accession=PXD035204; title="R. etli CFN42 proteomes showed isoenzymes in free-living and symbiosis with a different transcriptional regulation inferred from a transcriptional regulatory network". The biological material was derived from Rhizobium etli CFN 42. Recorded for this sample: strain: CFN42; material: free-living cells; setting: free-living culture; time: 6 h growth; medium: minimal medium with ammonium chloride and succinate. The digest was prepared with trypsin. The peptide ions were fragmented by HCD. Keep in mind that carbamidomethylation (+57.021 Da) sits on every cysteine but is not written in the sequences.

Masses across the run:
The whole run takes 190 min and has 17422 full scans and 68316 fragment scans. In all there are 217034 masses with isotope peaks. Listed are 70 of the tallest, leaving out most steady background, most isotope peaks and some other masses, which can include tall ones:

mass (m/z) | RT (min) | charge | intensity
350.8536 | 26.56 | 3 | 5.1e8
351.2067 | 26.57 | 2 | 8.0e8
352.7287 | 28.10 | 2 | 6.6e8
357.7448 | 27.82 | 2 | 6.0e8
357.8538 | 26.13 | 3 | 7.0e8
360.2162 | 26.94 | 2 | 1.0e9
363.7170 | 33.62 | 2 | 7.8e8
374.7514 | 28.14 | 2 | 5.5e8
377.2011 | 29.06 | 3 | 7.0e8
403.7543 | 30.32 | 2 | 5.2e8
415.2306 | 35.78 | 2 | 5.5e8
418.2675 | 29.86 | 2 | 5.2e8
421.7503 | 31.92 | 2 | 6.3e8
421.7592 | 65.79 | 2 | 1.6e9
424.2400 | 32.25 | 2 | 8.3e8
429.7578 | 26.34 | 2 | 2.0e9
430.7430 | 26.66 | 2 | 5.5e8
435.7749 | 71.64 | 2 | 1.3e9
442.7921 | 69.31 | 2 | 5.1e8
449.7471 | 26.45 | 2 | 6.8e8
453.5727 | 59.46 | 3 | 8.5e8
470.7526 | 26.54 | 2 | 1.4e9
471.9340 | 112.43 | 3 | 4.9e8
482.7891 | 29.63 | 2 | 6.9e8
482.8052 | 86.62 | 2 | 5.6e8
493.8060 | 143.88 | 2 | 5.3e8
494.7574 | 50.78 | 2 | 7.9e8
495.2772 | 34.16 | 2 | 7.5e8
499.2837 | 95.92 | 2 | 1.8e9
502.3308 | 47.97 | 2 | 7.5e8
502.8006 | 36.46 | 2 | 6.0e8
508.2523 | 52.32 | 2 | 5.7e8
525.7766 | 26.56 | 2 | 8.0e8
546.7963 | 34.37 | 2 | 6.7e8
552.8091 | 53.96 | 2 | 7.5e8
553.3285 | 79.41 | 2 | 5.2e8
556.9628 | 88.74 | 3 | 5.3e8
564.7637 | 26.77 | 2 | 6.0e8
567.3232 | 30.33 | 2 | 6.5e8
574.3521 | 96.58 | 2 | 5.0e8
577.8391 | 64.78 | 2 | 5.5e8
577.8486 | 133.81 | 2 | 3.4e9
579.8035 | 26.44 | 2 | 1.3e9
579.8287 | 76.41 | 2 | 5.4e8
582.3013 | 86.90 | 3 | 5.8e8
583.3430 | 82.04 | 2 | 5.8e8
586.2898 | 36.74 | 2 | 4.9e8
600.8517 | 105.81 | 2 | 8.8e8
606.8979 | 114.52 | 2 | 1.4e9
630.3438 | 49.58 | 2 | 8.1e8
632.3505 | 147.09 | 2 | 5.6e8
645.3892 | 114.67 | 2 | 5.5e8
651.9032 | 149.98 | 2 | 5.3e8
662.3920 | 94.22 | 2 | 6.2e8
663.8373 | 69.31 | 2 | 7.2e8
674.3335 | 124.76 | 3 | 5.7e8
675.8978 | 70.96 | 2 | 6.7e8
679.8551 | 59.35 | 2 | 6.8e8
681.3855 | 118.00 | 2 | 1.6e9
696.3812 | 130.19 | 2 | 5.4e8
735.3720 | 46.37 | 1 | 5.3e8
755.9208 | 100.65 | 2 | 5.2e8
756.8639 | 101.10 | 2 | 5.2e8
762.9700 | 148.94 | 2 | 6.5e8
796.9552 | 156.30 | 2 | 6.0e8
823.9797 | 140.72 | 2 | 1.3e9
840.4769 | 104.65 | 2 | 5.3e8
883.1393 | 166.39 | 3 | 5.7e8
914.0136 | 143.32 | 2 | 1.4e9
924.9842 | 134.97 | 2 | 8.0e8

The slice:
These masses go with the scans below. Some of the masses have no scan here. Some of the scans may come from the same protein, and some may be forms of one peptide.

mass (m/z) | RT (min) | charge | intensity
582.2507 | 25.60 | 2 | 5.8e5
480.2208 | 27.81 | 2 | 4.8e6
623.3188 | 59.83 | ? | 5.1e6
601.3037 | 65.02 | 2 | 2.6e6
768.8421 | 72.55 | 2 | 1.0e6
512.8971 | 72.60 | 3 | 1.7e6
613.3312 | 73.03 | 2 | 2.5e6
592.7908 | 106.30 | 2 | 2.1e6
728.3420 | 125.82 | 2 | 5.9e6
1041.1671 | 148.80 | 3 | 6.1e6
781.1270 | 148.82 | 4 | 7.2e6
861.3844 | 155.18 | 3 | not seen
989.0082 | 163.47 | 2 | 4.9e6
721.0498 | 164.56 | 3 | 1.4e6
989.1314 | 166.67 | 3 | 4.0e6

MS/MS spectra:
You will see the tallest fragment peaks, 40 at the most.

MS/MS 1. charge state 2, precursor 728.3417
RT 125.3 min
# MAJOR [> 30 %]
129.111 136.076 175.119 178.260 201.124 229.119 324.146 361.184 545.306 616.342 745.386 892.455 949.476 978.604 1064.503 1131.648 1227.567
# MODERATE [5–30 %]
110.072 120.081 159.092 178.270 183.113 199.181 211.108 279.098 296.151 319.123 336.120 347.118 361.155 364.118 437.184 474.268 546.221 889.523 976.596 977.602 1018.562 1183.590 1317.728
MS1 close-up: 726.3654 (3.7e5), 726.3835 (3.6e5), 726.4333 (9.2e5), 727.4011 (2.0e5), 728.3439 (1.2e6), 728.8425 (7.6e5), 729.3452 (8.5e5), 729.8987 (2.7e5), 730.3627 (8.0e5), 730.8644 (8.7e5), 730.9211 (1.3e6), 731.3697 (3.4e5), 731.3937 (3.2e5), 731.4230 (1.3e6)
Marked peaks: 949.48 y9, 1064.50 y10, 201.12 a2, 1227.57 y11, 745.39 y7, 136.08 Y immonium, 616.34 y6, 361.18 y3, 175.12 y1, 229.12 b2, 545.31 y5, 892.46 y8, 336.12 YDG internal, 279.10 YD internal, 474.27 y4, 211.11 b2-H2O, 546.22 b5-H2O, 120.08 F immonium
Leading candidate: EVYDGFEAAIGER - almost certain
Protein: Translocase transmembrane protein (RHE_CH00008, Q2KE94)

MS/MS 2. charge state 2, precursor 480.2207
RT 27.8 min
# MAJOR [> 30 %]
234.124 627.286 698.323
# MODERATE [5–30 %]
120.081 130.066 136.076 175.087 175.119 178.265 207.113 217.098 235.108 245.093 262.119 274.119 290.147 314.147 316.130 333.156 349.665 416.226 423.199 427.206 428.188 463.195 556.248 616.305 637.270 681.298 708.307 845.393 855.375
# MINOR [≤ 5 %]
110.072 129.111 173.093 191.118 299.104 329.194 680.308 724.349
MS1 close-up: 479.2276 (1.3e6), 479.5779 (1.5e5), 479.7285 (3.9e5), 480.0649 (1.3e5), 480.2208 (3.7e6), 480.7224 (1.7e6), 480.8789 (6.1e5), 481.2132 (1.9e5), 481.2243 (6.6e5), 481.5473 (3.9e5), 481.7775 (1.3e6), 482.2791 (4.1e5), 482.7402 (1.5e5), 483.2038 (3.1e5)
Marked peaks: 698.32 y6, 234.12 a2, 627.29 y5, 262.12 b2, 175.12 y1, 120.08 F immonium, 556.25 y4, 427.21 y3, 333.16 b3, 349.67 y6^2+, 423.20 y7^2+, 314.15 y5^2+, 245.09 b2-NH3, 290.15 y2, 316.13 b3-NH3, 681.30 y6-NH3, 845.39 y7, 110.07 H immonium, 680.31 y6-H2O
Leading candidate: NFAAEHDR - almost certain
Protein: 3-methyl-2-oxobutanoate hydroxymethyltransferase (RHE_PE00443, Q2JZX6)

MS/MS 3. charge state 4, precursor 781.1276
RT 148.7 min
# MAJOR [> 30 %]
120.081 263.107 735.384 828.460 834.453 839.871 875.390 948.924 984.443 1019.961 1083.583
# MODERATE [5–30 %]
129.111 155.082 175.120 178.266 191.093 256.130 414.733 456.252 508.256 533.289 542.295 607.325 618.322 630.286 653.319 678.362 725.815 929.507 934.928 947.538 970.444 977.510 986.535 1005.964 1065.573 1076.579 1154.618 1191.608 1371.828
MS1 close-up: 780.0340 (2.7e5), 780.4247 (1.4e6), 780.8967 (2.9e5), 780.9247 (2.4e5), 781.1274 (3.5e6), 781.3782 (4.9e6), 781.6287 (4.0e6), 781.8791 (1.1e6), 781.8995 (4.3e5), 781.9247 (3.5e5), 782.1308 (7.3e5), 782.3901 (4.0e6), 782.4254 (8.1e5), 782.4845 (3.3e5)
Marked peaks: 1083.58 y10, 875.39 b16^2+, 839.87 b15^2+, 1019.96 b19^2+, 828.46 y7, 120.08 F immonium, 984.44 b18^2+, 948.92 b17^2+, 542.30 y10^2+, 725.82 b13^2+, 986.54 y9, 456.25 y8-H2O^2+, 256.13 PGT internal, 533.29 y10-H2O^2+, 1154.62 y11, 1065.57 y10-H2O, 414.73 y7^2+, 155.08 PG internal, 929.51 y8, 618.32 y5, 175.12 y1, 630.29 b6
Leading candidate: RDATADDEDRFSAIDAFAAPGTPLNESLR - highly likely
Protein: Translocase transmembrane protein (RHE_CH00008, Q2KE94)

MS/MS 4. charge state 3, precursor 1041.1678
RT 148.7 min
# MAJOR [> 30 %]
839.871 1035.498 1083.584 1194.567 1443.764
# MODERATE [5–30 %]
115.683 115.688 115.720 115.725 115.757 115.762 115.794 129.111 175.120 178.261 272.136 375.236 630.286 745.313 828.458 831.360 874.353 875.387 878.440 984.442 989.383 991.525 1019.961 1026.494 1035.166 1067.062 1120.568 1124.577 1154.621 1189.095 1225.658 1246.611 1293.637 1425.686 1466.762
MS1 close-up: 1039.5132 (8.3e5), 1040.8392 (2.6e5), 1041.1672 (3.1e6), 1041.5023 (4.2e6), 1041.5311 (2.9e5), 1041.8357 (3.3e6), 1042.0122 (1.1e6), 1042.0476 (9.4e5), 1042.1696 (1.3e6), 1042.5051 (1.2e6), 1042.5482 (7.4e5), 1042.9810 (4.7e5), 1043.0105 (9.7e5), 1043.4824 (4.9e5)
Same neutral mass as scan 3, at another charge and at about the same time. Recurring here: scan 3's b15^2+, b16^2+, b18^2+, b19^2+, y1, y7, y10 and y11.
Marked peaks: 839.87 b15^2+, 1443.76 y14, 1035.50 precursor-NH3^3+, 1083.58 y10, 1067.06 y20^2+, 1019.96 b19^2+, 630.29 b6, 745.31 b7, 989.38 b9, 1246.61 y23^2+, 1035.17 precursor-H2O^3+, 1189.10 y22^2+, 175.12 y1, 1154.62 y11, 272.14 b2, 984.44 b18^2+, 1124.58 y21^2+, 874.35 b8, 1225.66 y12, 831.36 b15-NH3^2+, 1425.69 y27^2+, 375.24 y3, 875.39 b16^2+, 828.46 y7
Leading candidate: RDATADDEDRFSAIDAFAAPGTPLNESLR - highly likely
Protein: Translocase transmembrane protein (RHE_CH00008, Q2KE94)

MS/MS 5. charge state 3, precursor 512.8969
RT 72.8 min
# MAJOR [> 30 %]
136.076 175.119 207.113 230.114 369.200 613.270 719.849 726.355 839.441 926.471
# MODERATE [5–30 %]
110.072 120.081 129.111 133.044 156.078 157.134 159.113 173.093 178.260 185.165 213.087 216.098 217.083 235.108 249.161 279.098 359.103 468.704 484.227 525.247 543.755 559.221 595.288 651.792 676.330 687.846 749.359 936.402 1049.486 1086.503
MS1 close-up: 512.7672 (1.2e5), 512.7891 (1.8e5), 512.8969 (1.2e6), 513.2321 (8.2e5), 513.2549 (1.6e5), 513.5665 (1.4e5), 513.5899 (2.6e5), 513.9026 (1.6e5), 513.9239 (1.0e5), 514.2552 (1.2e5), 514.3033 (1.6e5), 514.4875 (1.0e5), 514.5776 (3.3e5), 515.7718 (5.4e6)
Marked peaks: 207.11 a2, 136.08 Y immonium, 613.27 y5, 726.36 y6, 926.47 y8, 839.44 y7, 369.20 y3, 175.12 y1, 484.23 y4, 235.11 b2, 1086.50 y9, 110.07 H immonium, 543.76 y9^2+, 217.08 DT internal, 651.79 y11^2+, 279.10 YD internal, 133.04 C(cam) immonium
Leading candidate: AYDTCSLIEDGHR - almost certain
Protein: S-formylglutathione hydrolase (RHE_PF00401, Q2JYP5)

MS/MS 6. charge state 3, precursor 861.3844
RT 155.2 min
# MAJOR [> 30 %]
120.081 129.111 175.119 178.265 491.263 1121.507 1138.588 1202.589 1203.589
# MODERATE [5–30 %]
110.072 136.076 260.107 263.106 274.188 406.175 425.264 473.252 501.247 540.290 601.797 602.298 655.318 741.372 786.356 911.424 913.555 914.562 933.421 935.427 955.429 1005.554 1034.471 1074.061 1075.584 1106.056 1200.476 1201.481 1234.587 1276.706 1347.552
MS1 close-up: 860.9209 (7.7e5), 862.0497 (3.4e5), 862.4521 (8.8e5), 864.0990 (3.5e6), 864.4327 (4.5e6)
Marked peaks: 1121.51 y9, 120.08 F immonium, 175.12 y1, 136.08 Y immonium, 933.42 y7, 786.36 y6, 425.26 y3, 1034.47 y8, 655.32 y5, 1347.55 b11, 1201.48 b10 13C, 260.11 b2, 1200.48 b10, 1234.59 y10, 540.29 y4, 110.07 H immonium
Leading candidate: MQEGYGHSYFFISTFMDDHLR at M+1 - almost certain
Protein: S-formylglutathione hydrolase (RHE_PF00401, Q2JYP5)

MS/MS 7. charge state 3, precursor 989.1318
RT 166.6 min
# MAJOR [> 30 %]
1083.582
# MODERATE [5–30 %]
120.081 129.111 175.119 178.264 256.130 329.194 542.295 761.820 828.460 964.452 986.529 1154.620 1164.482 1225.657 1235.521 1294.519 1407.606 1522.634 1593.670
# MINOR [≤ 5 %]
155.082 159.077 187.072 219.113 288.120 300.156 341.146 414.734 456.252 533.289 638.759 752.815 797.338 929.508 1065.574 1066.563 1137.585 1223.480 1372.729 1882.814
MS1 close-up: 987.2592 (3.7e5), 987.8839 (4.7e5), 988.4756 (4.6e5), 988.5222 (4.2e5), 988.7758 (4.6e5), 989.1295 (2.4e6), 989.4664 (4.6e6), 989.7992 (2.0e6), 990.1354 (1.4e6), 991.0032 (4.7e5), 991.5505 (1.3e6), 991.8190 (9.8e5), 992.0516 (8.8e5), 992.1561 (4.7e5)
Compared with scan 3, the neutral mass is about 156.11 Da lighter. Recurring here: scan 3's y1, y7, y7^2+, y8, y9, y10, y10^2+ and y11. Shifted by that mass, divided by the ion's charge: that scan's b15^2+ to 761.82 (b14^2+ here), b16^2+ to 797.34 (b15^2+ here).
Marked peaks: 1083.58 y10, 828.46 y7, 1154.62 y11, 1225.66 y12, 1294.52 b12, 120.08 F immonium, 542.30 y10^2+, 986.53 y9, 761.82 b14^2+, 1593.67 b15, 1522.63 b14, 1407.61 b13, 175.12 y1, 256.13 PGT internal, 638.76 b12-H2O^2+, 288.12 b3, 1066.56 y10-NH3, 533.29 y10-H2O^2+, 456.25 y8-H2O^2+, 300.16 AID internal, 797.34 b15^2+, 187.07 b2, 1223.48 b11, 155.08 PG internal, 414.73 y7^2+, 1137.59 y11-NH3, 219.11 AF internal, 1065.57 y10-H2O, 929.51 y8, 1372.73 y13, 1882.81 b18, 159.08 a2, 341.15 b4-H2O, 752.82 b14-H2O^2+
Leading candidate: DATADDEDRFSAIDAFAAPGTPLNESLR - almost certain
Protein: Translocase transmembrane protein (RHE_CH00008, Q2KE94)

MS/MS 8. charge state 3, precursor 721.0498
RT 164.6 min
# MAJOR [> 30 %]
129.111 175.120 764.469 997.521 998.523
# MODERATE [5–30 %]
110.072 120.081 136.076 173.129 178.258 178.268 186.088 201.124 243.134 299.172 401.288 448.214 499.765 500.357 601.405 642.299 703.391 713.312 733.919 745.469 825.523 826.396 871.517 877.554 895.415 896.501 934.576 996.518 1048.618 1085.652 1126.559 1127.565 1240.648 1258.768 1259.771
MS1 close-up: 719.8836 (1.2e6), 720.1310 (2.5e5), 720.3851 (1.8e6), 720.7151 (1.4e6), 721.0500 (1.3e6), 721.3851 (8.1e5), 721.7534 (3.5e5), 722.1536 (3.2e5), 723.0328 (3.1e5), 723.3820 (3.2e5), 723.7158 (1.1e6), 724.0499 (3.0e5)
Marked peaks: 764.47 y6, 175.12 y1, 1048.62 y9, 934.58 y8, 601.41 y5, 136.08 Y immonium, 713.31 b7, 895.42 b9-H2O, 877.55 y7, 500.36 y4, 826.40 b8, 401.29 y3
Leading candidate: TPDVADNLSAQNGLYTVLIR at M+1 - almost certain
Protein: D-mannonate oxidoreductase protein (uxuB, Q2KE21)

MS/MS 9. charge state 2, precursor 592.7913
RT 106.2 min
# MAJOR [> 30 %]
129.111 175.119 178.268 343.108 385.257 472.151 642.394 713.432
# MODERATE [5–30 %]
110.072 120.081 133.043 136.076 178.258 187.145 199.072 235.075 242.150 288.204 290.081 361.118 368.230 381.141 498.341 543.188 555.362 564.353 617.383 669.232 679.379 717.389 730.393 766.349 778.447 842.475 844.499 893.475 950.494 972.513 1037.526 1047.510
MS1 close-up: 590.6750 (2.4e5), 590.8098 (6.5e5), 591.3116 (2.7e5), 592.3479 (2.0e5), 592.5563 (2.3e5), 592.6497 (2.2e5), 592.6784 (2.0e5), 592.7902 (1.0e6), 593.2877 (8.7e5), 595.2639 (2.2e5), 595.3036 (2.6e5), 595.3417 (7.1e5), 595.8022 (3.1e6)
Marked peaks: 385.26 y3, 642.39 y6, 343.11 b3, 713.43 y7, 175.12 y1, 472.15 b4, 555.36 y5, 290.08 CE internal, 543.19 b5, 842.48 y8, 133.04 C(cam) immonium, 361.12 ACE internal, 368.23 y3-NH3, 669.23 b7-H2O, 498.34 y4, 288.20 y2
Leading candidate: (-17.03)-QACEASGIPLR - almost certain
Protein: S-formylglutathione hydrolase (RHE_PF00401, Q2JYP5)

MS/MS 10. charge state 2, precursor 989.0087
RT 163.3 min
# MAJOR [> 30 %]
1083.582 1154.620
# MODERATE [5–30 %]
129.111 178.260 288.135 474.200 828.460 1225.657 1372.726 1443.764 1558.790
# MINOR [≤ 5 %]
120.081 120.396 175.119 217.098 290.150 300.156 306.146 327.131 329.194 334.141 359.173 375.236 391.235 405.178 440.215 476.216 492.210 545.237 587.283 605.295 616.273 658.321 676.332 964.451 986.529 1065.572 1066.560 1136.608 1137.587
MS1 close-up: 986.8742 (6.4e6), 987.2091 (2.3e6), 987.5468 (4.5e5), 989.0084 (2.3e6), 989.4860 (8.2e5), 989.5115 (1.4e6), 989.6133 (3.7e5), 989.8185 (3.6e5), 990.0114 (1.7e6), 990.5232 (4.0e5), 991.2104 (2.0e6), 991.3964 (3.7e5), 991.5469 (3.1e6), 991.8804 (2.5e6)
Compared with scan 7, this peptide measures about 988.37 Da lighter. Recurring here: scan 7's y1, y7, y9, y10, y11, y12 and y13. Moved by the same mass: that scan's b12 to 306.15 (b3 here), b15 to 605.30 (b6 here).
Marked peaks: 1083.58 y10, 1154.62 y11, 1225.66 y12, 1372.73 y13, 828.46 y7, 288.14 b3-H2O, 1558.79 y15, 1443.76 y14, 175.12 y1, 986.53 y9, 1066.56 y10-NH3, 1137.59 y11-NH3, 217.10 b2-H2O, 587.28 b6-H2O, 306.15 b3, 405.18 DAFA internal, 120.08 F immonium, 334.14 DAF internal, 300.16 AID internal, 375.24 y3, 290.15 AFA internal, 605.30 b6, 1136.61 y11-H2O, 1065.57 y10-H2O
Leading candidate: FSAIDAFAAPGTPLNESLR - almost certain
Protein: Translocase transmembrane protein (RHE_CH00008, Q2KE94)

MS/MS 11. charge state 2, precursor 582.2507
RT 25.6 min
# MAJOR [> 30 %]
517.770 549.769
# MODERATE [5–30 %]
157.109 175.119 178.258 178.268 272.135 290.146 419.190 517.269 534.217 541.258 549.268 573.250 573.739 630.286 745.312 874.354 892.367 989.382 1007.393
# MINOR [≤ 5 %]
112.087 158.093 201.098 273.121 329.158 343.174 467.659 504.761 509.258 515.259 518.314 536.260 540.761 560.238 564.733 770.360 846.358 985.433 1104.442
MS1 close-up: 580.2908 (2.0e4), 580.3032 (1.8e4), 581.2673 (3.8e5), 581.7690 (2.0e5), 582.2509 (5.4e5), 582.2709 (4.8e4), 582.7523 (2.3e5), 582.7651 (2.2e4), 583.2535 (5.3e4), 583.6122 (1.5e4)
Compared with scan 4, the neutral mass is about 1957.99 Da lighter. The peaks in common include that scan's b2, b6, b7, b8, b9 and y1.
Marked peaks: 175.12 y1, 573.74 precursor-NH3^2+, 745.31 b7, 989.38 b9, 290.15 y2, 630.29 b6, 419.19 y3, 534.22 y4, 874.35 b8, 573.25 precursor-H2O^2+, 1007.39 y9, 892.37 y8, 272.14 b2, 157.11 y1-H2O, 515.26 b5, 273.12 y2-NH3, 846.36 a8, 112.09 R-NH3 immonium, 158.09 y1-NH3, 343.17 b3
Leading candidate: RDATADDEDR - almost certain
Protein: Translocase transmembrane protein (RHE_CH00008, Q2KE94)

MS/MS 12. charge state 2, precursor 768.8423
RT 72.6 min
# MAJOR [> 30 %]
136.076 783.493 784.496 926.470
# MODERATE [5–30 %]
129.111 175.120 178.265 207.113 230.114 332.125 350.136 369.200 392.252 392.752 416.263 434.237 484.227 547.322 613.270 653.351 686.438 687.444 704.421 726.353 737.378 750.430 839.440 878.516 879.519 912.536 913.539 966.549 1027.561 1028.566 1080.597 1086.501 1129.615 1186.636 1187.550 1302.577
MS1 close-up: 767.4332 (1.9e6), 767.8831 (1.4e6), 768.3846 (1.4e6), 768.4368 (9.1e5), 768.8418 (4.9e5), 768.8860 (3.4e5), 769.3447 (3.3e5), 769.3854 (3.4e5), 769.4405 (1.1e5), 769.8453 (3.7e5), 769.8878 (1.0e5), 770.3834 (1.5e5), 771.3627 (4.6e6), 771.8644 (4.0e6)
The same neutral mass as scan 5, in a different charge state and at about the same time. Shared peaks include that scan's y1, y3, y4, y5, y6, y7, y8 and y9.
Marked peaks: 136.08 Y immonium, 926.47 y8, 1086.50 y9, 175.12 y1, 726.35 y6, 207.11 a2, 613.27 y5, 369.20 y3, 1302.58 y11, 839.44 y7, 350.14 b3, 484.23 y4, 1187.55 y10, 332.13 b3-H2O
Leading candidate: AYDTCSLIEDGHR - almost certain
Protein: S-formylglutathione hydrolase (RHE_PF00401, Q2JYP5)

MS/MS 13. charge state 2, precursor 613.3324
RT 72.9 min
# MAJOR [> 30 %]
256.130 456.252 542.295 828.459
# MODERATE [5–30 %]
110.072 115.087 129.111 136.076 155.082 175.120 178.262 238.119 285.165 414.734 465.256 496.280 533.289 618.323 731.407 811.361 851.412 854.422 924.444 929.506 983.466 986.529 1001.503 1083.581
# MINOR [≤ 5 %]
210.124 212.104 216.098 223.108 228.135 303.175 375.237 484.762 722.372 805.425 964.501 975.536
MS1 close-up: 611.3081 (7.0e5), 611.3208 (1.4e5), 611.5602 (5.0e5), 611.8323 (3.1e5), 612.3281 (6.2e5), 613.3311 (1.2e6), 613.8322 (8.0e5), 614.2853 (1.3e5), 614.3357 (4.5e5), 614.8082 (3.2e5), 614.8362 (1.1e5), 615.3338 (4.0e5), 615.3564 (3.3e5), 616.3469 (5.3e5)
Relative to scan 10, this peptide measures about 751.35 Da lighter. The peaks in common include that scan's y1, y3, y7, y9 and y10.
Marked peaks: 828.46 y7, 542.30 y10^2+, 256.13 PGT internal, 456.25 y8-H2O^2+, 533.29 y10-H2O^2+, 986.53 y9, 155.08 PG internal, 414.73 y7^2+, 618.32 y5, 175.12 y1, 1083.58 y10, 929.51 y8, 465.26 y8^2+, 731.41 y6, 238.12 PGT-H2O internal, 115.09 a2, 228.14 LN internal, 484.76 y9-H2O^2+, 375.24 y3
Leading candidate: AAPGTPLNESLR - almost certain
Protein: Translocase transmembrane protein (RHE_CH00008, Q2KE94)

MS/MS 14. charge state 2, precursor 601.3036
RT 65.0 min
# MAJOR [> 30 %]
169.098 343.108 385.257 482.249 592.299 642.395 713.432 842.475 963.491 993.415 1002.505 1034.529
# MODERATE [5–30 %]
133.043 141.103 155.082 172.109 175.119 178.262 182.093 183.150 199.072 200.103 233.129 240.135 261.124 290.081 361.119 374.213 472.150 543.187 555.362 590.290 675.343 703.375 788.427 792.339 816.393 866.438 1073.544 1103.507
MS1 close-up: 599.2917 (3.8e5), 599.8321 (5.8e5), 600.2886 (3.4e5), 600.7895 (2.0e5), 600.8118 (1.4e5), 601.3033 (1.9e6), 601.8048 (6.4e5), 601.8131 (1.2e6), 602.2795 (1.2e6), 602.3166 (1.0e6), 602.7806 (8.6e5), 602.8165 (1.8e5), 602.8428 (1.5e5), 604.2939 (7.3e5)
Against scan 9, the neutral mass is about 17.02 Da heavier. The peaks in common include scan 9's y1, y3, y5, y6, y7 and y8.
Marked peaks: 592.30 precursor-H2O^2+, 385.26 y3, 642.40 y6, 713.43 y7, 1002.51 y9, 842.48 y8, 343.11 b3-NH3, 555.36 y5, 175.12 y1, 472.15 b4-NH3, 290.08 CE internal, 200.10 b2, 133.04 C(cam) immonium, 172.11 a2, 182.09 b2-H2O, 1073.54 y10, 361.12 ACE internal, 543.19 b5-NH3
Leading candidate: QACEASGIPLR - almost certain
Protein: S-formylglutathione hydrolase (RHE_PF00401, Q2JYP5)
Another precursor seems to contribute: APAPYLSEAQR/2 at m/z 601.81, with 169.10 b2, 240.14 b3, 374.21 y3, 590.29 y5, 703.38 y6, 866.44 y7, 963.49 y8, 1034.53 y9

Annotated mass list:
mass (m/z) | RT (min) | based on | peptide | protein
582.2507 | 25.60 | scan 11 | RDATADDEDR | Translocase transmembrane protein (Q2KE94)
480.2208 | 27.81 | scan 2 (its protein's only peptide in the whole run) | NFAAEHDR | 3-methyl-2-oxobutanoate hydroxymethyltransferase (Q2JZX6) (rests on one peptide)
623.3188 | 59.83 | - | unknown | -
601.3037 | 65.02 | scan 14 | QACEASGIPLR | S-formylglutathione hydrolase (Q2JYP5)
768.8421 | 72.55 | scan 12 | AYDTCSLIEDGHR | S-formylglutathione hydrolase (Q2JYP5)
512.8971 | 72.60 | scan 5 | AYDTCSLIEDGHR | S-formylglutathione hydrolase (Q2JYP5)
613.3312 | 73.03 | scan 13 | AAPGTPLNESLR | Translocase transmembrane protein (Q2KE94)
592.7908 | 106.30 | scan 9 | (-17.03)-QACEASGIPLR | S-formylglutathione hydrolase (Q2JYP5)
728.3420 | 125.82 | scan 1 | EVYDGFEAAIGER | Translocase transmembrane protein (Q2KE94)
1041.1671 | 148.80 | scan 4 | RDATADDEDRFSAIDAFAAPGTPLNESLR | Translocase transmembrane protein (Q2KE94)
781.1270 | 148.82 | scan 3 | RDATADDEDRFSAIDAFAAPGTPLNESLR | Translocase transmembrane protein (Q2KE94)
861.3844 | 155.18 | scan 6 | MQEGYGHSYFFISTFMDDHLR at M+1 | S-formylglutathione hydrolase (Q2JYP5)
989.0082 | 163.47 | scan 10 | FSAIDAFAAPGTPLNESLR | Translocase transmembrane protein (Q2KE94)
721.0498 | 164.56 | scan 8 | TPDVADNLSAQNGLYTVLIR at M+1 | uxuB
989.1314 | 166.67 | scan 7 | DATADDEDRFSAIDAFAAPGTPLNESLR | Translocase transmembrane protein (Q2KE94)

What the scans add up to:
- Scans 1, 3, 4, 7, 10, 11 and 13: 6 peptides of Translocase transmembrane protein (RHE_CH00008, Q2KE94). These scans cover residues 62-90 and 134-146 of its 234 residues.
- Scans 5, 6, 9, 12 and 14: 3 peptides of S-formylglutathione hydrolase (RHE_PF00401, Q2JYP5). These scans cover residues 199-211, 237-247 and 250-270 of its 278 residues.